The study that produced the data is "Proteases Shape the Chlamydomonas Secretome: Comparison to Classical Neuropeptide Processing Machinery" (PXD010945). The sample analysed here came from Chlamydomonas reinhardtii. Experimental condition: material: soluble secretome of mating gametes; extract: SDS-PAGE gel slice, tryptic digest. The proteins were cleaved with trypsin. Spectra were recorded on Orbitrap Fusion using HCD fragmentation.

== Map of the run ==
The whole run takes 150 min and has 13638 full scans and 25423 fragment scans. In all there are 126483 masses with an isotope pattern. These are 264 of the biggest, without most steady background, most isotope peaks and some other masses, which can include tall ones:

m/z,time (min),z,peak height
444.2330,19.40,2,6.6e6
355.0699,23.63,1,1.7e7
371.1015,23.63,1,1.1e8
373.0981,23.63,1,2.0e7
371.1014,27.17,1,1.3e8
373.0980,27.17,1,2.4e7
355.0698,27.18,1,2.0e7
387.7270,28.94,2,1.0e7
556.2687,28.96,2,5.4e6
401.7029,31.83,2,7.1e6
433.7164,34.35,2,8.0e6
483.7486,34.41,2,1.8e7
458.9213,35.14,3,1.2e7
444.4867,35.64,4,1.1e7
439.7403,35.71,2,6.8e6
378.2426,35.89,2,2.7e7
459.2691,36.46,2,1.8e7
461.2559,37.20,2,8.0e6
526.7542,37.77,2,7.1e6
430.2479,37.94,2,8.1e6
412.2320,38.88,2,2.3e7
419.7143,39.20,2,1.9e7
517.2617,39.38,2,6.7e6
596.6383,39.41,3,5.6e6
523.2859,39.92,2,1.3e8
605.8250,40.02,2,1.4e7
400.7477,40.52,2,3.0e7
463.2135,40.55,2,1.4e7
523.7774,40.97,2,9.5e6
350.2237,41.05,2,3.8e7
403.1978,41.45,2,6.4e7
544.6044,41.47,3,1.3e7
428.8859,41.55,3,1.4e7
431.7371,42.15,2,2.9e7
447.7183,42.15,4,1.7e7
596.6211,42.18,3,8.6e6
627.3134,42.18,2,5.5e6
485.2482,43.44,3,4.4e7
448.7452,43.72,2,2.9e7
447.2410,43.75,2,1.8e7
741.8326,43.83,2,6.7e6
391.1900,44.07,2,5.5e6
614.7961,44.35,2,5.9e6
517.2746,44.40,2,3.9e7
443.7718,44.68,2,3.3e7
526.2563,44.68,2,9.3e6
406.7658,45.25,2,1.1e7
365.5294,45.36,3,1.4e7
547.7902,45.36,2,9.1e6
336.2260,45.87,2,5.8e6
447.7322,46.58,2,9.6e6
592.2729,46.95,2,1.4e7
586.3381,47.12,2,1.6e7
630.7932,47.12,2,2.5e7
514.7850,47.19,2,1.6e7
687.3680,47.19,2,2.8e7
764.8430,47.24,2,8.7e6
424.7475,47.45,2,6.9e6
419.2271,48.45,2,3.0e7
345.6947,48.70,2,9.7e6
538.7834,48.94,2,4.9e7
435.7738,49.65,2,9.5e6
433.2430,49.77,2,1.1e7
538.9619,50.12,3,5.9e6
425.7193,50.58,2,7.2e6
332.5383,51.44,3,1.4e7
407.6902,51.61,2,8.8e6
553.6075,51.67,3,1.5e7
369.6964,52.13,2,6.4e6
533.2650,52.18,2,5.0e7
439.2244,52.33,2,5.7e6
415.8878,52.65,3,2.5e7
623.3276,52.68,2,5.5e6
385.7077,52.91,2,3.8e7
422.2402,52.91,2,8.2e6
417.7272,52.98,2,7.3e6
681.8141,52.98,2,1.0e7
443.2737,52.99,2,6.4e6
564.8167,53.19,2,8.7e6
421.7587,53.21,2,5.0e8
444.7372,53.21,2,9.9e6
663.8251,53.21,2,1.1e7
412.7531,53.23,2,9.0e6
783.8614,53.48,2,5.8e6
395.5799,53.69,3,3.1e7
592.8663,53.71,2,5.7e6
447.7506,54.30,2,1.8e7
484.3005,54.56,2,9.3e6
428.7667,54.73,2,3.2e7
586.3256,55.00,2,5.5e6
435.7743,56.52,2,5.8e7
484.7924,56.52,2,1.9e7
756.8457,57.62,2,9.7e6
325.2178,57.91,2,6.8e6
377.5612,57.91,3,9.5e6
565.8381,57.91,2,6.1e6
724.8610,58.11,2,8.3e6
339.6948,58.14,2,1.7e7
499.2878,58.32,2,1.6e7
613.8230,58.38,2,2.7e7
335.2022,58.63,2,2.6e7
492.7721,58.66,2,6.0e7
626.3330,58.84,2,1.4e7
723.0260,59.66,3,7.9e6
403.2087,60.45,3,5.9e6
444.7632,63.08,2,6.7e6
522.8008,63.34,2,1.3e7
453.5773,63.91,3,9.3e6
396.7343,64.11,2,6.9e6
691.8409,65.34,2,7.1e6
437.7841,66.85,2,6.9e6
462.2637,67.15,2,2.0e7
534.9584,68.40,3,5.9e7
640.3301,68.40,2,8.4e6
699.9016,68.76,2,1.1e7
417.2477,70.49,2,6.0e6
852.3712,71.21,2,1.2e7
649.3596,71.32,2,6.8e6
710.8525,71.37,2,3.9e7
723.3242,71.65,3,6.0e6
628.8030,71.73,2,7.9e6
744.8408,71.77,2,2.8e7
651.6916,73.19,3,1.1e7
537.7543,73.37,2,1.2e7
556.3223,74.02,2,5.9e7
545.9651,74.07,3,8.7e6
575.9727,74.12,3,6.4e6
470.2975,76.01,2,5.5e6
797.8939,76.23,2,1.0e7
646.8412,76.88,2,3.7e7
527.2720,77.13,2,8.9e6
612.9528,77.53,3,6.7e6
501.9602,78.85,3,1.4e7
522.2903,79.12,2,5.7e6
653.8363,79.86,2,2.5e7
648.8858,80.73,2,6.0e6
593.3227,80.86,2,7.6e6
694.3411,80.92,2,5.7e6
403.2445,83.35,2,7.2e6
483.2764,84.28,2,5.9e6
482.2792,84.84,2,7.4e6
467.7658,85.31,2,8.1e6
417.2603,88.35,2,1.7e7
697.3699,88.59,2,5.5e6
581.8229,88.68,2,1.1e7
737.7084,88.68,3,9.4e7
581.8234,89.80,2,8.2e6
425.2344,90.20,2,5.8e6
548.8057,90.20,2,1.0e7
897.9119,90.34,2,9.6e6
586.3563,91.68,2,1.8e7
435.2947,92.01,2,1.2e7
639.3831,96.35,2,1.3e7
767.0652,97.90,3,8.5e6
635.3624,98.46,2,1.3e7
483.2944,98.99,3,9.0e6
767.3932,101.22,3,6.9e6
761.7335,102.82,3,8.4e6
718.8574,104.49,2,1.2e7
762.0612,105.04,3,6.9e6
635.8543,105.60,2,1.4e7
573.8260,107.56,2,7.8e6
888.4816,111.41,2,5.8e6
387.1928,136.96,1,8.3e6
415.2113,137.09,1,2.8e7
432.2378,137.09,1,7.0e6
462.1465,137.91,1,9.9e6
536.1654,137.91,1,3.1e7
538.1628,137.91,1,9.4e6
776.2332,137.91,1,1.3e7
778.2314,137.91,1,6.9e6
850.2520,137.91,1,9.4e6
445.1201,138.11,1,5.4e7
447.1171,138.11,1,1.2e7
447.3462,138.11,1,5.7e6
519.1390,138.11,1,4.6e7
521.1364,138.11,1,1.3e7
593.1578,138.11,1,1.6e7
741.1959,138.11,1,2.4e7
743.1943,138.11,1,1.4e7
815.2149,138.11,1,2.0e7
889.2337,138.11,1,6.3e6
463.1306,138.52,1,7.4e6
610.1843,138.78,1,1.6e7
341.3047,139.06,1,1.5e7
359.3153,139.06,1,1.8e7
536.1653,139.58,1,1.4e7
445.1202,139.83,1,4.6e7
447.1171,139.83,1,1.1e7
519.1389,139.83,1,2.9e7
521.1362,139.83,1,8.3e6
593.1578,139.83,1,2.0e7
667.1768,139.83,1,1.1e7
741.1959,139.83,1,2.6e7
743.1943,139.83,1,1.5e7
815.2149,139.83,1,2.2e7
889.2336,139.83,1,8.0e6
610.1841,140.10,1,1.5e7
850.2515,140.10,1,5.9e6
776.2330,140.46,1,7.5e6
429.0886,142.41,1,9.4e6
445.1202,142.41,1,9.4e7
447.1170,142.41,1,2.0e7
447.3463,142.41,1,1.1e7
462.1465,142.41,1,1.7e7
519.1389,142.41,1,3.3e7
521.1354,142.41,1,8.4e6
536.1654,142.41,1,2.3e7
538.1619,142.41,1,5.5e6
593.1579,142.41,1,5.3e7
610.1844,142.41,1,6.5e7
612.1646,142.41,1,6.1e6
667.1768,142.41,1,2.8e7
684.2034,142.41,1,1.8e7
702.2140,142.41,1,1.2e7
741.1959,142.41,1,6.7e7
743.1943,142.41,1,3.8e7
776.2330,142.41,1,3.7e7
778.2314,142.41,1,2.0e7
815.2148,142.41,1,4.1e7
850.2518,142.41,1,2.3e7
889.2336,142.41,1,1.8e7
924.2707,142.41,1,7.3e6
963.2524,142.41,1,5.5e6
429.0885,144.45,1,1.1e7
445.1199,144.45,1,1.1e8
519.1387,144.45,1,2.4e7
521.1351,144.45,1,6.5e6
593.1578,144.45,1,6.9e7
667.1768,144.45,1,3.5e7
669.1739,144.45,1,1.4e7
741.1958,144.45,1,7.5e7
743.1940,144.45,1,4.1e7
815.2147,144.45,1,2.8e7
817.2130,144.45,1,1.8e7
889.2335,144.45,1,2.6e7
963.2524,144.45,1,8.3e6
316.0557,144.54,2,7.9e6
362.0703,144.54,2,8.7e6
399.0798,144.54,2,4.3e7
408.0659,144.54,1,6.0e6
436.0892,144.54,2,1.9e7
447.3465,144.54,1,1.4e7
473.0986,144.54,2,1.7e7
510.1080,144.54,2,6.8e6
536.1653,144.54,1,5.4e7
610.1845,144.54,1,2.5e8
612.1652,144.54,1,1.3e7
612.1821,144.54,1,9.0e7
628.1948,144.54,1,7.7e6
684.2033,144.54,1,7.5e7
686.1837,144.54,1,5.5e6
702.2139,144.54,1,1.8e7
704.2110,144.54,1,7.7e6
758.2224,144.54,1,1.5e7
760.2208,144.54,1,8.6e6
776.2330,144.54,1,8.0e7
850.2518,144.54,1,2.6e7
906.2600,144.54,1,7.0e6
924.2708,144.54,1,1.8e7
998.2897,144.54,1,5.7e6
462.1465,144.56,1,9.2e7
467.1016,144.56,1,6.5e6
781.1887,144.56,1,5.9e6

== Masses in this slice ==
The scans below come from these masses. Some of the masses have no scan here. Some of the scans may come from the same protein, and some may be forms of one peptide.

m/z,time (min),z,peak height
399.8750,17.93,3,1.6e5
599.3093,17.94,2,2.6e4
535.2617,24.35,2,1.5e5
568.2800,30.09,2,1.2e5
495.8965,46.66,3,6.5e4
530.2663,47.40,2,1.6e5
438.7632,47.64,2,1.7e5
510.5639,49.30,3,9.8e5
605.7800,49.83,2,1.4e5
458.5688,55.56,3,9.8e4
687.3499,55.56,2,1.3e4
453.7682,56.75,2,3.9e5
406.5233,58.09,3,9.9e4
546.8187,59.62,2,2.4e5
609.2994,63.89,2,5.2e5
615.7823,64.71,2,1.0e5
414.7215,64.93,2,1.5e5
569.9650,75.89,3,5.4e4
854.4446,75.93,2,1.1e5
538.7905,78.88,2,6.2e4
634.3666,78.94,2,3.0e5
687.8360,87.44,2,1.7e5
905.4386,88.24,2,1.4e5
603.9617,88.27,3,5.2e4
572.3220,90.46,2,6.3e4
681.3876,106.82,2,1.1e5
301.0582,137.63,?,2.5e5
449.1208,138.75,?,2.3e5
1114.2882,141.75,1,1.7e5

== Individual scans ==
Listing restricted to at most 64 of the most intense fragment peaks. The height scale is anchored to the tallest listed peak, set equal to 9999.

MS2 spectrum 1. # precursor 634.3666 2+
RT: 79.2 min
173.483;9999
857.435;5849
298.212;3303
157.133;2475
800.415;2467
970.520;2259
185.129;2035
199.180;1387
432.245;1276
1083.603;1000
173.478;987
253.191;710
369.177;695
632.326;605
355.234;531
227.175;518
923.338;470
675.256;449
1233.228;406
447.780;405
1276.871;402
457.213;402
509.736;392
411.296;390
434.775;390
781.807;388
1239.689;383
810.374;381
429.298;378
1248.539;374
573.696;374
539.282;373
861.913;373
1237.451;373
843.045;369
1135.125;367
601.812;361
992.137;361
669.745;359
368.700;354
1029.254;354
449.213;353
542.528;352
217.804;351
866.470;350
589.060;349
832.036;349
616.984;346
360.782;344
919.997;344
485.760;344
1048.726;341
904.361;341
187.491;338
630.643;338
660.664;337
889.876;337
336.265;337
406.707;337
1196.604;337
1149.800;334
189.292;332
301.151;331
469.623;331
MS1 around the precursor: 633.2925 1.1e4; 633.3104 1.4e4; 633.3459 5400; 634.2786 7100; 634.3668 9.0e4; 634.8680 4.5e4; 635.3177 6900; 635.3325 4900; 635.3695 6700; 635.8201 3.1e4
Peaks accounted for: y4 at 432.245; y6 at 632.326; y8 at 800.415; y9 at 857.435; y10 at 970.520; y10^2 at 485.760; y11 at 1083.603; b2 at 185.129; b3 at 298.212; b4 at 411.296; a2 at 157.133; int IL-CO at 199.180; int IL at 227.175; int PAAE at 369.177; int PAAEVA at 539.282
Assignment: AILIGPAAEVADK (confident, 99%)
From: GST N-terminal domain-containing protein (CHLRE_10g456750v5, A8I0K9)

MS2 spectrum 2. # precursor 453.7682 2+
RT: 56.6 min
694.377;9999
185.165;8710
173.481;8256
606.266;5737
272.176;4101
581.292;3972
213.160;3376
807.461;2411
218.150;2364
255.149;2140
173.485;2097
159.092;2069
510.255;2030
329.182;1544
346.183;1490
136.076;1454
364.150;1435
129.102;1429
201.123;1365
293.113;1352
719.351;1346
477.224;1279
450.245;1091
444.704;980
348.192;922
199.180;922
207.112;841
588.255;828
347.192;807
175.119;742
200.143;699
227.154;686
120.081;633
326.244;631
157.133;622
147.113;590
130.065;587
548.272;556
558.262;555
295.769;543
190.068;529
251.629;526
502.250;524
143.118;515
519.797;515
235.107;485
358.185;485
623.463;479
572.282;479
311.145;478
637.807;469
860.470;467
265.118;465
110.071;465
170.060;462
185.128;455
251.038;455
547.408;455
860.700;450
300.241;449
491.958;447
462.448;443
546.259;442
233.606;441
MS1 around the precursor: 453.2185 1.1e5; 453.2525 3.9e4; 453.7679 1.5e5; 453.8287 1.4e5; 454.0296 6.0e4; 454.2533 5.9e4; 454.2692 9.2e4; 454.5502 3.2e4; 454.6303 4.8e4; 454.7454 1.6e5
Peaks accounted for: y1 at 147.113; y2 at 218.150; y3 at 347.192; y4 at 510.255; y5 at 581.292; y6 at 694.377; y7 at 807.461; b2 at 213.160; b3 at 326.244; y1-H2O at 129.102; y2-NH3 at 201.123; y3-H2O at 329.182; a2 at 185.165; int LA-CO at 157.133; int LA at 185.128; int AY-CO at 207.112; int AY at 235.107; int YE-CO at 265.118; int YE at 293.113; int LAY at 348.192; int AYE at 364.150; imm(Y) at 136.076
Assignment: VLLAYEAK (confident, 99%)
From: GST N-terminal domain-containing protein (CHLRE_10g456750v5, A8I0K9)

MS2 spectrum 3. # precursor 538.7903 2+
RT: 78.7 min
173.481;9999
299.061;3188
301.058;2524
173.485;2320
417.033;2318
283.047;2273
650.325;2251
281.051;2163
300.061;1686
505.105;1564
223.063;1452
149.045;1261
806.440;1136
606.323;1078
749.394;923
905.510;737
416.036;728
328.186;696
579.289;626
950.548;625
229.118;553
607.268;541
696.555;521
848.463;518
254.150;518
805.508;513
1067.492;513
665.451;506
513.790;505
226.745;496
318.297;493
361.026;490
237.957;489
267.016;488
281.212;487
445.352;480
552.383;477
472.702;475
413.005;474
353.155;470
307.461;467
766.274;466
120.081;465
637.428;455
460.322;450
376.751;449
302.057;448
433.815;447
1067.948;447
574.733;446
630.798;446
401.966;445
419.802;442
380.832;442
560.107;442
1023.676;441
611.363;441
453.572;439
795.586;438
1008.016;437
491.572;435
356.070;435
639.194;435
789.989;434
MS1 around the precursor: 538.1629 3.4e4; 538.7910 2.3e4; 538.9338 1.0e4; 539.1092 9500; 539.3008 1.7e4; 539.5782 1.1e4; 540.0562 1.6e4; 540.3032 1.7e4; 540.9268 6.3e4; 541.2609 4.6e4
Peaks accounted for: y5 at 579.289; y6 at 650.325; y7 at 749.394; y8 at 848.463; b2 at 229.118; b3 at 328.186; imm(F) at 120.081
Assignment: IDVVAGFEAR (fairly confident, 90%)
From: adenine phosphoribosyltransferase (CHLRE_17g704850v5, A8IPS8)

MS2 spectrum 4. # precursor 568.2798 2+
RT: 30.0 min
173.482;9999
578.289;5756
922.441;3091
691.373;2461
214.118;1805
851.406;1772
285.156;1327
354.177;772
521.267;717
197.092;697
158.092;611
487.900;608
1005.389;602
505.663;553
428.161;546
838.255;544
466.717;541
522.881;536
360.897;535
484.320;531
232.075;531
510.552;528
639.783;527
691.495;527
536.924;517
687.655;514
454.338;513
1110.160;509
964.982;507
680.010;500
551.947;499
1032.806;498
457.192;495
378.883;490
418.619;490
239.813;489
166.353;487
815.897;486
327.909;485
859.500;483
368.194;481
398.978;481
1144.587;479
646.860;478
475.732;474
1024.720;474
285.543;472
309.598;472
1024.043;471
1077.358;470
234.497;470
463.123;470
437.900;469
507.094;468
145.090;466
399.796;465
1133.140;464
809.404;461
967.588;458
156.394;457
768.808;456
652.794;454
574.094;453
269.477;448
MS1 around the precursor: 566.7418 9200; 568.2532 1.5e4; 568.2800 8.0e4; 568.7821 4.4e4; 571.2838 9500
Peaks accounted for: y5 at 521.267; y6 at 578.289; y7 at 691.373; y8 at 851.406; y9 at 922.441; b2 at 214.118; b3 at 285.156; y1-NH3 at 158.092; b2-NH3 at 197.092; b4-NH3 at 428.161
Assignment: VNAC[Carbamidomethyl]IGSTSAR (confident, 99%)
From: Uroporphyrinogen-III synthase (CHLRE_09g409100v5, A0A2K3DFI1)

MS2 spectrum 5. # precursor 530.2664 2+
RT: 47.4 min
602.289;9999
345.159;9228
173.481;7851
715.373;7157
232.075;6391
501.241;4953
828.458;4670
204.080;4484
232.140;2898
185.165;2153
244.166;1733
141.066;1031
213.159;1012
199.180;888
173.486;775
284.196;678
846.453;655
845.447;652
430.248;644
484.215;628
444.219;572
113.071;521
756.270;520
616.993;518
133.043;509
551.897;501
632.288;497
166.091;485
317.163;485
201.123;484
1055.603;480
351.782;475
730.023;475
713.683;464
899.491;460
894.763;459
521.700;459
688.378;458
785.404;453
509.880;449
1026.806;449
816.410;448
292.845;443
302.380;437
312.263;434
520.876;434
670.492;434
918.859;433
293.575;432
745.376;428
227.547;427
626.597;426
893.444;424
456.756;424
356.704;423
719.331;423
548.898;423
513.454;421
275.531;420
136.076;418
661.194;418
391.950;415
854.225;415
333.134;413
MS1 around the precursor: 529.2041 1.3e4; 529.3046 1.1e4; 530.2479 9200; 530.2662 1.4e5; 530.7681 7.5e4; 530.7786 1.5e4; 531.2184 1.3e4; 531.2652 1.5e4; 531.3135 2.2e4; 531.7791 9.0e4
Peaks accounted for: y2 at 232.140; y4 at 444.219; y5 at 501.241; y6 at 602.289; y7 at 715.373; y8 at 828.458; y9 at 899.491; b2 at 232.075; b3 at 345.159; y5-NH3 at 484.215; a1 at 133.043; a2 at 204.080; a3 at 317.163
Assignment: C[Carbamidomethyl]ALITGPDGR (confident, 99%)
From: RRM domain-containing protein (CHLRE_03g177200v5, A0A2K3DXG9)

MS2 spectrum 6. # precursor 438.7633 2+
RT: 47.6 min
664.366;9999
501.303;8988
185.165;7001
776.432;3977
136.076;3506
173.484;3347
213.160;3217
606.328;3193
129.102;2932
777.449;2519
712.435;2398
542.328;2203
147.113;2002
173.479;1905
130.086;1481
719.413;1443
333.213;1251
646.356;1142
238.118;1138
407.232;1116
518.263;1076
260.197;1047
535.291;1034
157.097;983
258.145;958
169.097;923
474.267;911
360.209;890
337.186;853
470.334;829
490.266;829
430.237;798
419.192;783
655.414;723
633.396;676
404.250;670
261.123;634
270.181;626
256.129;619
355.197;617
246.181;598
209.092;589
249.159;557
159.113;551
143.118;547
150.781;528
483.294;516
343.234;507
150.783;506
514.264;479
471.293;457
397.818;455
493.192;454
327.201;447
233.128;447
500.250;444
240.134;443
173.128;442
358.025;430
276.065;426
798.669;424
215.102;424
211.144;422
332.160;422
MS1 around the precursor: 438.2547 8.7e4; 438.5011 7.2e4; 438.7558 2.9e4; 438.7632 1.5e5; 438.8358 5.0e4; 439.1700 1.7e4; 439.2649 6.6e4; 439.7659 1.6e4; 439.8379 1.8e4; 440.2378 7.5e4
Peaks accounted for: y1 at 147.113; y2 at 246.181; y3 at 333.213; y4 at 404.250; y5 at 501.303; y6 at 664.366; y7 at 777.449; b2 at 213.160; y1-H2O at 129.102; y1-NH3 at 130.086; y5-H2O at 483.294; y6-H2O at 646.356; a2 at 185.165; int PA at 169.097; int YP-CO at 233.128; int PAS-H2O at 238.118; int ASV-H2O at 240.134; int PAS at 256.129; int ASV at 258.145; int YP at 261.123; int YPA at 332.160; int PASV at 355.197; int YPAS at 419.192; imm(Y) at 136.076
Assignment: VLYPASVK (confident, 99%)
From: Uroporphyrinogen-III synthase (CHLRE_09g409100v5, A0A2K3DFI1)

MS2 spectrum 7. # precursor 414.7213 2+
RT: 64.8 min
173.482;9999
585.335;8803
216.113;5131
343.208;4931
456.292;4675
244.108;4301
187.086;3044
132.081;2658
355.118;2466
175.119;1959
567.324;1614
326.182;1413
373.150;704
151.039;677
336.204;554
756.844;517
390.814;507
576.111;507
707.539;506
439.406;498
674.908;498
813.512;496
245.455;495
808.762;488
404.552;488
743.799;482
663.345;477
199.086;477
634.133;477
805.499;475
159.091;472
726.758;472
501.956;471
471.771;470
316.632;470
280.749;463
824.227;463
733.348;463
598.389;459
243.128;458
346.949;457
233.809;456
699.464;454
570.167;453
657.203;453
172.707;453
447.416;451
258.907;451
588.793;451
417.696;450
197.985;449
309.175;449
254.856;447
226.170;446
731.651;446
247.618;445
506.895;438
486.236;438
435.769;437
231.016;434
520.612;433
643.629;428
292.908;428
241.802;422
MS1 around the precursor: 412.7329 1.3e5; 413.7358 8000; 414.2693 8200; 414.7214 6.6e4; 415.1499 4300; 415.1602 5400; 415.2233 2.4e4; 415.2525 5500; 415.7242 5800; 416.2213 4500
Peaks accounted for: y1 at 175.119; y3 at 343.208; y4 at 456.292; y5 at 585.335; b2 at 244.108; b3 at 373.150; b4 at 486.236; y3-NH3 at 326.182; y5-H2O at 567.324; a2 at 216.113; imm(W) at 159.091
Assignment: GWELPAR (fairly confident, 90%)
From: GST N-terminal domain-containing protein (CHLRE_10g456750v5, A8I0K9)

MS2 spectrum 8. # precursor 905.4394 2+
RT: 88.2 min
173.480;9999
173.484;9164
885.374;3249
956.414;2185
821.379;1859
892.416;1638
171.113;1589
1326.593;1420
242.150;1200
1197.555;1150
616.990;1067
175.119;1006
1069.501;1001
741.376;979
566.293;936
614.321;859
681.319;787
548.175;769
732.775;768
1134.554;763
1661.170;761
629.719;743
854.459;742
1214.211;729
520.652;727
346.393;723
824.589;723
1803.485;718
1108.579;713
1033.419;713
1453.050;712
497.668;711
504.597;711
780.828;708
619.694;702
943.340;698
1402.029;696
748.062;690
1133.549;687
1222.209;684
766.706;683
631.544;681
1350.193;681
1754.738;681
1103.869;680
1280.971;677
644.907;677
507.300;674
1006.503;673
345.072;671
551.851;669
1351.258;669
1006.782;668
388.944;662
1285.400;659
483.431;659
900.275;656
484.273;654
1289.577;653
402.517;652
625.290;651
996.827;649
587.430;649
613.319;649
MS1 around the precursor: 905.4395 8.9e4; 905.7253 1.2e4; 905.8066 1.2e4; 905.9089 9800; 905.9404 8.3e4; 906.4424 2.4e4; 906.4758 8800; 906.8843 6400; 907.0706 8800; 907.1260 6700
Peaks accounted for: y1 at 175.119; y4 at 566.293; y5 at 681.319; y7 at 885.374; y8 at 956.414; y9 at 1069.501; y10 at 1197.555; y11 at 1326.593; b2 at 171.113; b3 at 242.150; b5 at 484.273; b6 at 613.319; b7 at 741.376; b8 at 854.459; y7-CH4SO at 821.379; y8-CH4SO at 892.416
Assignment: VAALEEQLAGM[Oxidation]DDYLR (confident, 99%)
From: GST N-terminal domain-containing protein (CHLRE_10g456750v5, A8I0K9)

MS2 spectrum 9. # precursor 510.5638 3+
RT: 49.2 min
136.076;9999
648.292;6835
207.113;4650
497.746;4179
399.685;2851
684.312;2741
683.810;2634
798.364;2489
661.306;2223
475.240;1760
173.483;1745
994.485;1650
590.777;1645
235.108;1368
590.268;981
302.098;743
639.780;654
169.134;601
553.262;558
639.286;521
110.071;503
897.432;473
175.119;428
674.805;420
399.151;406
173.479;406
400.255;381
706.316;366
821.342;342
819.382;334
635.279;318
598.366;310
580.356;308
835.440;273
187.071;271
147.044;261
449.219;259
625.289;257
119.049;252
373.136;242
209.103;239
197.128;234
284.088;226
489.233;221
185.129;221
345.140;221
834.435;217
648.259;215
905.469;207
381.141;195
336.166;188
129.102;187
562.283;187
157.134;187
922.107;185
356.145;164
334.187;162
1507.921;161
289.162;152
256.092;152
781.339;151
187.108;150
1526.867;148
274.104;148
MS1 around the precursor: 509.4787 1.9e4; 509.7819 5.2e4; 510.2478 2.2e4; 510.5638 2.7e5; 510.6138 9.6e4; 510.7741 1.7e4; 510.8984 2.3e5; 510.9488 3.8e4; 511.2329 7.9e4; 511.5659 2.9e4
Peaks accounted for: nothing assigned
Assignment: no peptide assigned

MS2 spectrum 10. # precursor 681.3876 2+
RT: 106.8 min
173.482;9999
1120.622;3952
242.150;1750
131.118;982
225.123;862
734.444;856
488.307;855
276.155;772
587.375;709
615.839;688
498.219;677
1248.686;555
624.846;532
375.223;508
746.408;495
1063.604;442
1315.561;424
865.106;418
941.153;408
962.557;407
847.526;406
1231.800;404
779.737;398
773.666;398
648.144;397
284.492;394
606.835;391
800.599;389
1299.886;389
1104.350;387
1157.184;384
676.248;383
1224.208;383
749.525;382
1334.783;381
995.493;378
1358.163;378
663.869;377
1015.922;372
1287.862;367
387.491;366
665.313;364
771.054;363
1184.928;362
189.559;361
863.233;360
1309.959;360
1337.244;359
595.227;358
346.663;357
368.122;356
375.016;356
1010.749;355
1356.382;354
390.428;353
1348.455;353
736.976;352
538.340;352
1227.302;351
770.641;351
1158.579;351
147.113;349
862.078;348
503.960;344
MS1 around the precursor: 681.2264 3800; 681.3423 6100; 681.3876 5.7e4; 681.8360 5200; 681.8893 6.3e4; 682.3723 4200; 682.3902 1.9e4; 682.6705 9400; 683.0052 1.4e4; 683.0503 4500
Peaks accounted for: y1 at 147.113; y2 at 276.155; y3 at 375.223; y4 at 488.307; y5 at 587.375; y6 at 734.444; y7 at 847.526; y8 at 962.557; y9 at 1063.604; y10 at 1120.622; y11 at 1248.686; y11^2 at 624.846; b2 at 242.150; y11-H2O^2 at 615.839; b2-NH3 at 225.123; b5-NH3 at 498.219
Assignment: IQGTDLFVLVEK (confident, 99%)
From: adenine phosphoribosyltransferase (CHLRE_17g704850v5, A8IPS8)

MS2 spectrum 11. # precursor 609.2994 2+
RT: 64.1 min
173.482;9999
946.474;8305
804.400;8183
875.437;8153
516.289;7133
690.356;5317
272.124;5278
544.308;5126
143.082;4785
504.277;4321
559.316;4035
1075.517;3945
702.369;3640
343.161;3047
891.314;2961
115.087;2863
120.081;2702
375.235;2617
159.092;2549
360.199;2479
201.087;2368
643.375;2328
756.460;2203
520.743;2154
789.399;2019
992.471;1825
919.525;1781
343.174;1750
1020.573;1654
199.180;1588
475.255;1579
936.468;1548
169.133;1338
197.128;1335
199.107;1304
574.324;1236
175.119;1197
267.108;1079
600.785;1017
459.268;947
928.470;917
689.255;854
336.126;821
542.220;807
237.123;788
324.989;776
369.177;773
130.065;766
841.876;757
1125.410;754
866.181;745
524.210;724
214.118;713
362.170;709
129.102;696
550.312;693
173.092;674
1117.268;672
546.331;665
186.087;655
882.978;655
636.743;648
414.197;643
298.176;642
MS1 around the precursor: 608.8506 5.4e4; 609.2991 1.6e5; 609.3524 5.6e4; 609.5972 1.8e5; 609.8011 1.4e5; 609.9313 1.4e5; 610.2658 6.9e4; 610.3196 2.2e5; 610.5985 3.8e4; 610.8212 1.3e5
Peaks accounted for: y1 at 175.119; y3 at 375.235; y4 at 504.277; y5 at 690.356; y6 at 804.400; y7 at 875.437; y8 at 946.474; y9 at 1075.517; b2 at 143.082; b3 at 272.124; b4 at 343.161; b5 at 414.197; y8-H2O at 928.470; a2 at 115.087; parent-NH3^2 at 600.785; int AE-CO at 173.092; int AN at 186.087; int AE at 201.087; imm(W) at 159.092
Assignment: AAEAANWESLR (confident, 99%)
From: 38 kDa RNA-binding protein (RB38, Q6EMK7)
Likely co-fragmented peptide: HETSSM[Oxidation]SDFSWGVANR/3 at m/z 609.60, with b2 at 267.108; y3 at 360.199; y4 at 459.268; y5 at 516.289; b5 at 542.220; b6 at 689.255; y6 at 702.369; y7 at 789.399; b8 at 891.314; y8 at 936.468; b10 at 1125.410

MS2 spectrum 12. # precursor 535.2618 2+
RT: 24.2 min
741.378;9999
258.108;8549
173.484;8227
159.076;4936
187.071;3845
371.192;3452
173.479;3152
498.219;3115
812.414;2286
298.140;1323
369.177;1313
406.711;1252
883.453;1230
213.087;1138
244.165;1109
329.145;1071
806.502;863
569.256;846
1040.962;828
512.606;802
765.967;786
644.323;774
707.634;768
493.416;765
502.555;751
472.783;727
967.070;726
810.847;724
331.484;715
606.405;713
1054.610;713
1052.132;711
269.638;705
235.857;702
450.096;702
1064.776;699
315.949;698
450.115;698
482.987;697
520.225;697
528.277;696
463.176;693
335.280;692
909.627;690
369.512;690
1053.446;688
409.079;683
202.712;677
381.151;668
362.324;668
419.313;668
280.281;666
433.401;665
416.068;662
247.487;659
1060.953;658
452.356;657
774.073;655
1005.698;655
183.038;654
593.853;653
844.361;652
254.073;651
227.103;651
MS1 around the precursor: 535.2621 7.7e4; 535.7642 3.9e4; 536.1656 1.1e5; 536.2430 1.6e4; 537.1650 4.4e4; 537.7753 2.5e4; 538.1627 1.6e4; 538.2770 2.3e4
Peaks accounted for: y2 at 244.165; y6 at 644.323; y7 at 741.378; y7^2 at 371.192; y8 at 812.414; y8^2 at 406.711; y9 at 883.453; b2 at 187.071; b3 at 258.108; b4 at 329.145; a2 at 159.076; int PE at 227.103; int APE at 298.140; int AAPE at 369.177; int PEAAE at 498.219
Assignment: DAAAPEAAEPK (confident, 99%)
From: Histone H2B (CHLRE_13g591200v5, A8IW84)

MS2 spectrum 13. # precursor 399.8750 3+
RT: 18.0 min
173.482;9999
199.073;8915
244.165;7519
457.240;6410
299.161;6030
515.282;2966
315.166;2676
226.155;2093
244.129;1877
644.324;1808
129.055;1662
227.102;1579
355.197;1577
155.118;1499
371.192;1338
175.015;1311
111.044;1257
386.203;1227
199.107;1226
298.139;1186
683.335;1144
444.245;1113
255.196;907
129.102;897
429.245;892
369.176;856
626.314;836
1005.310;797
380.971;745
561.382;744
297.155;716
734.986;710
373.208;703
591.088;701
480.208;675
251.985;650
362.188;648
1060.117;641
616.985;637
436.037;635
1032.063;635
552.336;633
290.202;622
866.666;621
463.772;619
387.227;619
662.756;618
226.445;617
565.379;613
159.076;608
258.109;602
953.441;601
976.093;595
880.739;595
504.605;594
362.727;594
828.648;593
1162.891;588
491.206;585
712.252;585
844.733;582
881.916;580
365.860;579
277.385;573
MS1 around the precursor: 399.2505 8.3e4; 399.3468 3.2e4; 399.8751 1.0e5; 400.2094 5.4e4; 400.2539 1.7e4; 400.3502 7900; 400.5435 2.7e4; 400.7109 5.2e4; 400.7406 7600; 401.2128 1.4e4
Against scan 12, this peptide measures about 128.09 Da heavier. The peaks in common include that scan's y2, y6 and y7^2. Shifted by that mass: that scan's b2 to 315.166 (b3 here), b3 to 386.203 (b4 here), b4 to 457.240 (b5 here).
Peaks accounted for: y2 at 244.165; y3 at 373.208; y4 at 444.245; y5 at 515.282; y6 at 644.324; y7^2 at 371.192; b2 at 244.129; b3 at 315.166; b4 at 386.203; b5 at 457.240; b7 at 683.335; y1-H2O at 129.102; y2-H2O at 226.155; y3-H2O at 355.197; y6-H2O at 626.314; y7-H2O^2 at 362.188; b2-NH3 at 227.102; b3-H2O at 297.155; b3-NH3 at 298.139; b4-NH3 at 369.176; a5 at 429.245; int DAA at 258.109
Assignment: KDAAAPEAAEPK (confident, 99%)
From: Histone H2B (CHLRE_13g591200v5, A8IW84)

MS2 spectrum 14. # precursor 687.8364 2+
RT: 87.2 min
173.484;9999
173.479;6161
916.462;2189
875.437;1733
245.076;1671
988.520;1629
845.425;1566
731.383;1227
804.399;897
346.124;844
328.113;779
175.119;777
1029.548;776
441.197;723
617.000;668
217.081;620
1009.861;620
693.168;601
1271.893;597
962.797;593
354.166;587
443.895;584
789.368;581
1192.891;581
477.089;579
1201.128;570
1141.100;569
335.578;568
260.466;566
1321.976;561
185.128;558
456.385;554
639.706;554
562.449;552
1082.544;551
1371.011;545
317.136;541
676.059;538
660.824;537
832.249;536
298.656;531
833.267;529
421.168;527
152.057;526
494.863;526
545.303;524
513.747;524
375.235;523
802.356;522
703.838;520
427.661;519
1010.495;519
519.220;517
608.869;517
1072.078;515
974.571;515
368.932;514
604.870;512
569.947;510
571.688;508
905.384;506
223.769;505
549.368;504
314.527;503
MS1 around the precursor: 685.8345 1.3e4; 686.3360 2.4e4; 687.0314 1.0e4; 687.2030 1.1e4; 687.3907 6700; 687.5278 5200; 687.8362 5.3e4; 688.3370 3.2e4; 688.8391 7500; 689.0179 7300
Peaks accounted for: y1 at 175.119; y4 at 545.303; y5 at 731.383; y6 at 845.425; y7 at 916.462; y8 at 1029.548; b2 at 245.076; b3 at 346.124; b3-H2O at 328.113; b4-H2O at 441.197; a2 at 217.081
Assignment: DETLANWEQLR (confident, 99%)
From: 38 kDa RNA-binding protein (RB38, Q6EMK7)

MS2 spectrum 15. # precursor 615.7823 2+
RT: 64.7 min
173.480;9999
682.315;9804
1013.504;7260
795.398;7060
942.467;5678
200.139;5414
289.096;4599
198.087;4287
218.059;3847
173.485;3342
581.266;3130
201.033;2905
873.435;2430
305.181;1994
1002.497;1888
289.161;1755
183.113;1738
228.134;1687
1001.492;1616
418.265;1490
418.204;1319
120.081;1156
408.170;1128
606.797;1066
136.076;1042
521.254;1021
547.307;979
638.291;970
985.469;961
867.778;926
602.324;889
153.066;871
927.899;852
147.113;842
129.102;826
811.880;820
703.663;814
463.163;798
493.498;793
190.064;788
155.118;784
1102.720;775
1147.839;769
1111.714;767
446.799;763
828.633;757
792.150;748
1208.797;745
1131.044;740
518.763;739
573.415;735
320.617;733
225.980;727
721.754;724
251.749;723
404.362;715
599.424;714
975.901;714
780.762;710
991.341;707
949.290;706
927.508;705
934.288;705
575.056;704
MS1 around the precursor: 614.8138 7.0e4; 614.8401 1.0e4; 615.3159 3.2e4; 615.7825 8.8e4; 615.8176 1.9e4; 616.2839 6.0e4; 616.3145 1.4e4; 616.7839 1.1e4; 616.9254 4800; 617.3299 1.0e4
Peaks accounted for: y2 at 289.161; y3 at 418.204; y4 at 581.266; y5 at 682.315; y6 at 795.398; y7 at 942.467; y8 at 1013.504; b2 at 218.059; b3 at 289.096; a2 at 190.064; imm(F) at 120.081; imm(Y) at 136.076
Assignment: GC[Carbamidomethyl]AFLTYENR (confident, 99%)
From: RRM domain-containing protein (CHLRE_03g177200v5, A0A2K3DXG9)
Likely co-fragmented peptide: NLQYYEISAK/2 at m/z 614.81, with y1 at 147.113; b2 at 228.134; y3 at 305.181; y4 at 418.265; y5 at 547.307; y7 at 873.435; y8 at 1001.492

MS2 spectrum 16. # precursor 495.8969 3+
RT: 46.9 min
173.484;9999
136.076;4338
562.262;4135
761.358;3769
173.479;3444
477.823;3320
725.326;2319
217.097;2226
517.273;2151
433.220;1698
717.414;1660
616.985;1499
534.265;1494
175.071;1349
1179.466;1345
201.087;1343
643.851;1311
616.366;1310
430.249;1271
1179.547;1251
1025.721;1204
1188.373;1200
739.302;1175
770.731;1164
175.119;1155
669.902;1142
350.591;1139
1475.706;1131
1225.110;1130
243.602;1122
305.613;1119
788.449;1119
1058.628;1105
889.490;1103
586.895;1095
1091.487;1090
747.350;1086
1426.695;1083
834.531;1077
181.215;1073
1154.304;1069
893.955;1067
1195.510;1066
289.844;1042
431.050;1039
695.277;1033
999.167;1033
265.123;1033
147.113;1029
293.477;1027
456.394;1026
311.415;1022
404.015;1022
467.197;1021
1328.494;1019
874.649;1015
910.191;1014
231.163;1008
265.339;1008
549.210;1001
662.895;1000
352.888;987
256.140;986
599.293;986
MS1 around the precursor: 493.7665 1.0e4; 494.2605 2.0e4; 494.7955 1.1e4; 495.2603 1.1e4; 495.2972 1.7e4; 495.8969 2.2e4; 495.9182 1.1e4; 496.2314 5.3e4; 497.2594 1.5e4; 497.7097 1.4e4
Peaks accounted for: nothing assigned
Assignment: no reliable match

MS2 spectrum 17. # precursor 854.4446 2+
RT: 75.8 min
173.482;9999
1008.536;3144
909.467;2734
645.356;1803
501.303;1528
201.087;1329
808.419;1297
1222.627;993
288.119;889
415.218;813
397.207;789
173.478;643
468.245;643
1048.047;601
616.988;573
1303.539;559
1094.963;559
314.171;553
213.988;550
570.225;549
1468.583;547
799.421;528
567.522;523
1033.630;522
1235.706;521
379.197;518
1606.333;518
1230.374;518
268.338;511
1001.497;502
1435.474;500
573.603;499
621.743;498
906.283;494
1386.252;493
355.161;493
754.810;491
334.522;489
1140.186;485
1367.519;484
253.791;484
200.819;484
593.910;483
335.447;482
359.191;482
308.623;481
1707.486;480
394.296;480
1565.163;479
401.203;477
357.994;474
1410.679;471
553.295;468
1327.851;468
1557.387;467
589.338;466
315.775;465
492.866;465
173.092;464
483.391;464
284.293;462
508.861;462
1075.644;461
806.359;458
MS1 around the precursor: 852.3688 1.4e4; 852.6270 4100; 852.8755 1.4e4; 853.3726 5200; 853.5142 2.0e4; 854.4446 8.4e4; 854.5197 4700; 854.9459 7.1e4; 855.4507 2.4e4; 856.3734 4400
Peaks accounted for: y5 at 501.303; y7 at 645.356; y8 at 808.419; y9 at 909.467; y10 at 1008.536; y12 at 1222.627; b2 at 201.087; b3 at 314.171; b4 at 415.218; b8 at 799.421; b4-H2O at 397.207; b5-H2O at 468.245; a2 at 173.092; int TAD at 288.119; int LTAD at 401.203
Assignment: EALTADVVTYGSPSAVK (confident, 99%)
From: Uroporphyrinogen-III synthase (CHLRE_09g409100v5, A0A2K3DFI1)

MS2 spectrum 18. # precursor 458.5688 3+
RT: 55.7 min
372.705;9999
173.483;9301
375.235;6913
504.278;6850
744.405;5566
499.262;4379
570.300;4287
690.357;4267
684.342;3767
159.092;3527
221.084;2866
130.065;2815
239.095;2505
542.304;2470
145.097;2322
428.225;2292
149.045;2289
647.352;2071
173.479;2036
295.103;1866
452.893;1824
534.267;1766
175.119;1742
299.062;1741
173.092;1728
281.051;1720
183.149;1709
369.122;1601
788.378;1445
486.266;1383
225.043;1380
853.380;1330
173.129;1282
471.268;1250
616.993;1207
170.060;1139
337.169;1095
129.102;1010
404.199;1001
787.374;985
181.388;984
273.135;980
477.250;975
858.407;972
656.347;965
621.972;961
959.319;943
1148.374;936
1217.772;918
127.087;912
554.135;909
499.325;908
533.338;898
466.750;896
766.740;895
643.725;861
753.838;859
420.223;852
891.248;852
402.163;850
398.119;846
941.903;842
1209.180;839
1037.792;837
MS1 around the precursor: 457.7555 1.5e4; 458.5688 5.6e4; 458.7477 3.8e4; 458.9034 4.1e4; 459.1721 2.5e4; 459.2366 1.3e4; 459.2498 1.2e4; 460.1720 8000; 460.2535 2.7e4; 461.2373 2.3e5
Relative to scan 11, this peptide measures about 156.10 Da heavier. Recurring here: scan 11's y1, y3, y4 and y5. Shifted by that mass: that scan's b3 to 428.225 (b4 here), b4 to 499.262 (b5 here), b5 to 570.300 (b6 here).
Peaks accounted for: y1 at 175.119; y3 at 375.235; y4 at 504.278; y5 at 690.357; b4 at 428.225; b5 at 499.262; b6 at 570.300; b7 at 684.342; y4-H2O at 486.266; y5-NH3^2 at 337.169; y6-NH3 at 787.374; y7-NH3 at 858.407; a5 at 471.268; a6 at 542.304; a7 at 656.347; parent-NH3^3 at 452.893; imm(W) at 159.092
Assignment: RAAEAANWESLR (confident, 99%)
From: 38 kDa RNA-binding protein (RB38, Q6EMK7)
Likely co-fragmented peptide: ATPLNWSK/2 at m/z 458.75, with b2 at 173.092; y3 at 420.223; y4 at 534.267; y5 at 647.352; y6 at 744.405

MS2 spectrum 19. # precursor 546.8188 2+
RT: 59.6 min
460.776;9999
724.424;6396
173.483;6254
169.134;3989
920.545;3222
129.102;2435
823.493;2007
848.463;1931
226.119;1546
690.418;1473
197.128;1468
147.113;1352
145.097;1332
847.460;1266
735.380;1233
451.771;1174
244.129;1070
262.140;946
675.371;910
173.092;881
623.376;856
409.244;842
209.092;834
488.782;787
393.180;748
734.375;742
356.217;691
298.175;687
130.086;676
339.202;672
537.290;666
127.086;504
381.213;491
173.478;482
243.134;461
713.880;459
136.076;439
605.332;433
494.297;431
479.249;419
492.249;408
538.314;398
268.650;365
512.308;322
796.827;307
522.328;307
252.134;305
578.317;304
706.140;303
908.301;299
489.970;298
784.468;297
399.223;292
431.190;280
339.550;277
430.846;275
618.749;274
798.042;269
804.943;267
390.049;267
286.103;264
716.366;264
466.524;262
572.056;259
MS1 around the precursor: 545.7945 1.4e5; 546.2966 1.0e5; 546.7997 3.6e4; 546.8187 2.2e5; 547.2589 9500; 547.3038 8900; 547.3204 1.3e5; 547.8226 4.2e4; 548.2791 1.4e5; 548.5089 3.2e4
Peaks accounted for: y1 at 147.113; y3 at 409.244; y4 at 522.328; y5 at 623.376; y6 at 724.424; y7 at 823.493; y8 at 920.545; y8^2 at 460.776; b2 at 173.092; b8 at 847.460; y1-H2O at 129.102; y1-NH3 at 130.086; y8-H2O^2 at 451.771; b3-H2O at 252.134; a2 at 145.097; int PV-CO at 169.134; int PV at 197.128; int TPV at 298.175; int TPVT at 399.223; int TTIY at 479.249; int PVTTI at 512.308; int PVTTIY at 675.371; imm(Y) at 136.076
Assignment: ATPVTTIYVK (confident, 99%)
From: GST N-terminal domain-containing protein (CHLRE_10g456750v5, A8I0K9)
Likely co-fragmented peptide: DKLELVMDK/2 at m/z 545.79, with b2 at 244.129; y2 at 262.140; y3 at 393.180; y4 at 492.249; y5 at 605.332; y6 at 734.375

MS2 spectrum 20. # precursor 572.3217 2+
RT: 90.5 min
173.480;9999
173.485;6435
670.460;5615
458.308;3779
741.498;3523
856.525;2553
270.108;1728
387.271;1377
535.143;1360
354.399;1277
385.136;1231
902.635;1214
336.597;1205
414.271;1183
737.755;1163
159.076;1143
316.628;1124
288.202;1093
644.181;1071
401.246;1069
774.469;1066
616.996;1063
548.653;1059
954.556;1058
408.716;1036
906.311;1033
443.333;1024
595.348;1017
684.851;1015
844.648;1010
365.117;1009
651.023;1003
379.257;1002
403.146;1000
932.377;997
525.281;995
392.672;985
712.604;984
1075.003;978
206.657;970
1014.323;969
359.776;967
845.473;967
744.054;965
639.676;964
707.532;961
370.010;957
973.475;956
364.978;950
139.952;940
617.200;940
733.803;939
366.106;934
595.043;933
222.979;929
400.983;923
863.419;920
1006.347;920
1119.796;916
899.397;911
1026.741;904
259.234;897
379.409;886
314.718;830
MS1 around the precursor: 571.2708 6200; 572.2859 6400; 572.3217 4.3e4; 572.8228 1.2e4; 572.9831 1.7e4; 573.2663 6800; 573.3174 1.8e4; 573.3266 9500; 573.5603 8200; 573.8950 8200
Peaks accounted for: y2 at 288.202; y3 at 387.271; y4 at 458.308; y6 at 670.460; y7 at 741.498; y8 at 856.525; b2 at 159.076; b4 at 403.146; b3-H2O at 270.108; b4-H2O at 385.136
Assignment: ASEDAVLAVLR (confident, 99%)
From: Inositol-1-monophosphatase (INM1, A8I3J5)

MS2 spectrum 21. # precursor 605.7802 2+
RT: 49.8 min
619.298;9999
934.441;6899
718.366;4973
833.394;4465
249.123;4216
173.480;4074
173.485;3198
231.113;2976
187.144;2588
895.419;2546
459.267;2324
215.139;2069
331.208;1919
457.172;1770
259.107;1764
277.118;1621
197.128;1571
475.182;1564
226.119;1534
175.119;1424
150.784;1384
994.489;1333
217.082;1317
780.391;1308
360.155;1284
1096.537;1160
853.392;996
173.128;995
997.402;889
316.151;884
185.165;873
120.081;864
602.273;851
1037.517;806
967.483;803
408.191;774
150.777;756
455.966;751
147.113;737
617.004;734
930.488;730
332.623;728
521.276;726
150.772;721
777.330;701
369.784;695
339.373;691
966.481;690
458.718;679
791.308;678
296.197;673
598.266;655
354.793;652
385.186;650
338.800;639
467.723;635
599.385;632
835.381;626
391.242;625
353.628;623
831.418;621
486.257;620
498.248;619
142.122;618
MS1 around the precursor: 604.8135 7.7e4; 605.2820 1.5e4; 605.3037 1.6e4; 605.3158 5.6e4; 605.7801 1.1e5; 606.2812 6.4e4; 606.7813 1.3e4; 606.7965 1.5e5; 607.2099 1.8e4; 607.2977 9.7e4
Peaks accounted for: y1 at 175.119; y3 at 331.208; y4 at 459.267; y5 at 619.298; y6 at 718.366; y7 at 833.394; y8 at 934.441; y8^2 at 467.723; b2 at 277.118; y5-NH3 at 602.273; y7-H2O^2 at 408.191; y8-H2O^2 at 458.718; b2-H2O at 259.107; b3-H2O at 360.155; b4-H2O at 475.182; a2 at 249.123; int TD at 217.082; int TDV at 316.151; imm(F) at 120.081
Assignment: EFTDVC[Carbamidomethyl]QGVR (confident, 99%)
From: Inositol-1-monophosphatase (INM1, A8I3J5)
Likely co-fragmented peptide: ITVDSATLM[Oxidation]NK/2 at m/z 604.81, with y1 at 147.113; b2 at 215.139; y4 at 521.276; y7 at 780.391; y8 at 895.419; y9 at 994.489

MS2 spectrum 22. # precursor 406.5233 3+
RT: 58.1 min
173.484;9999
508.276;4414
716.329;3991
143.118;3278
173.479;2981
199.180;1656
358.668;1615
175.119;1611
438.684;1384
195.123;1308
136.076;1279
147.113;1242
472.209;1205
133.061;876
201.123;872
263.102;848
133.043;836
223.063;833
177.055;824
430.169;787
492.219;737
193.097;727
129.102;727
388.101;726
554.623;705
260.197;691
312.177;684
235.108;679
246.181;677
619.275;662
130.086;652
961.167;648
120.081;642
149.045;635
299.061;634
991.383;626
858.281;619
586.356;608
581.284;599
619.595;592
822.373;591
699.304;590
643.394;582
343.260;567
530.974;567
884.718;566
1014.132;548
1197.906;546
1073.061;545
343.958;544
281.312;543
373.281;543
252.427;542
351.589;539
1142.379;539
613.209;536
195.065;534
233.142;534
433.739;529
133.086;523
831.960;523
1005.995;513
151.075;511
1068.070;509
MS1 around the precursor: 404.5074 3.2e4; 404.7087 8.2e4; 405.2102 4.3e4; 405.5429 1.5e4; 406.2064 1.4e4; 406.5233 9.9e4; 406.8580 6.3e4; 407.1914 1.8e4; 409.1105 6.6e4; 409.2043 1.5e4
Peaks accounted for: y1 at 175.119; y2 at 312.177; y3 at 472.209; y4 at 619.275; y5 at 716.329; y5^2 at 358.668; y6^2 at 438.684; y7 at 991.383; y5-NH3 at 699.304; y6-NH3^2 at 430.169; a2 at 199.180; imm(F) at 120.081; imm(C(cam)) at 133.043
Assignment: LLDC[Carbamidomethyl]PFC[Carbamidomethyl]HR (confident, 99%)
From: GST N-terminal domain-containing protein (CHLRE_10g456750v5, A8I0K9)

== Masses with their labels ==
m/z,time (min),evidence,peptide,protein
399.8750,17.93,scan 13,KDAAAPEAAEPK,Histone H2B (A8IW84)
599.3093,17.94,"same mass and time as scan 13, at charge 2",KDAAAPEAAEPK,Histone H2B (A8IW84)
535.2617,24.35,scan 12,DAAAPEAAEPK,Histone H2B (A8IW84)
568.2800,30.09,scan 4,VNAC[Carbamidomethyl]IGSTSAR,Uroporphyrinogen-III synthase (A0A2K3DFI1)
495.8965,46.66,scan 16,unassigned,-
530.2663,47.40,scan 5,C[Carbamidomethyl]ALITGPDGR,RRM domain-containing protein (A0A2K3DXG9)
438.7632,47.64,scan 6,VLYPASVK,Uroporphyrinogen-III synthase (A0A2K3DFI1)
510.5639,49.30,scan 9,unassigned,-
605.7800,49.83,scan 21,EFTDVC[Carbamidomethyl]QGVR,INM1
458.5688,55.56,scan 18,RAAEAANWESLR,RB38
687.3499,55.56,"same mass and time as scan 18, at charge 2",RAAEAANWESLR,RB38
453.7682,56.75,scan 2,VLLAYEAK,GST N-terminal domain-containing protein (A8I0K9)
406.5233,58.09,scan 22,LLDC[Carbamidomethyl]PFC[Carbamidomethyl]HR,GST N-terminal domain-containing protein (A8I0K9)
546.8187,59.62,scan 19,ATPVTTIYVK,GST N-terminal domain-containing protein (A8I0K9)
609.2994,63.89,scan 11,AAEAANWESLR,RB38
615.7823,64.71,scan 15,GC[Carbamidomethyl]AFLTYENR,RRM domain-containing protein (A0A2K3DXG9)
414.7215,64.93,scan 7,GWELPAR,GST N-terminal domain-containing protein (A8I0K9)
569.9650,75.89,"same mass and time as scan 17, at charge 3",EALTADVVTYGSPSAVK,Uroporphyrinogen-III synthase (A0A2K3DFI1)
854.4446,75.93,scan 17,EALTADVVTYGSPSAVK,Uroporphyrinogen-III synthase (A0A2K3DFI1)
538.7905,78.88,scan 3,IDVVAGFEAR,adenine phosphoribosyltransferase (A8IPS8)
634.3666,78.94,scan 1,AILIGPAAEVADK,GST N-terminal domain-containing protein (A8I0K9)
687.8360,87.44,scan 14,DETLANWEQLR,RB38
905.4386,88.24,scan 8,VAALEEQLAGM[Oxidation]DDYLR,GST N-terminal domain-containing protein (A8I0K9)
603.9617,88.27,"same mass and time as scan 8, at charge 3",VAALEEQLAGM[Oxidation]DDYLR,GST N-terminal domain-containing protein (A8I0K9)
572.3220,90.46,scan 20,ASEDAVLAVLR,INM1
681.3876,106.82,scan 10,IQGTDLFVLVEK,adenine phosphoribosyltransferase (A8IPS8)
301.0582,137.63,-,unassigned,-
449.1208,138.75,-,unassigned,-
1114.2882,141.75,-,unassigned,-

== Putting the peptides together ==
- Scans 1, 2, 7, 8, 19 and 22: 6 peptides of GST N-terminal domain-containing protein (CHLRE_10g456750v5, A8I0K9). These scans cover residues 2-11, 19-35, 110-138 and 175-181 of its 226 residues.
- Scans 3 and 10: 2 peptides of adenine phosphoribosyltransferase (CHLRE_17g704850v5, A8IPS8). These scans cover residues 57-66 and 167-178 of its 181 residues.
- Scans 4, 6 and 17: 3 peptides of Uroporphyrinogen-III synthase (CHLRE_09g409100v5, A0A2K3DFI1). These scans cover residues 168-175, 212-228 and 243-253 of its 295 residues.
- Scans 5 and 15: 2 peptides of RRM domain-containing protein (CHLRE_03g177200v5, A0A2K3DXG9). These scans cover residues 40-49 and 389-398 of its 436 residues.
- Scans 11, 14 and 18: 3 peptides of 38 kDa RNA-binding protein (RB38, Q6EMK7). These scans cover residues 41-51 and 314-325 of its 382 residues.
- Scans 12 and 13: 2 peptides of Histone H2B (CHLRE_13g591200v5, A8IW84). These scans cover residues 9-20 of its 155 residues.
- Scans 20 and 21: 2 peptides of Inositol-1-monophosphatase (INM1, A8I3J5). These scans cover residues 95-105 and 229-238 of its 340 residues.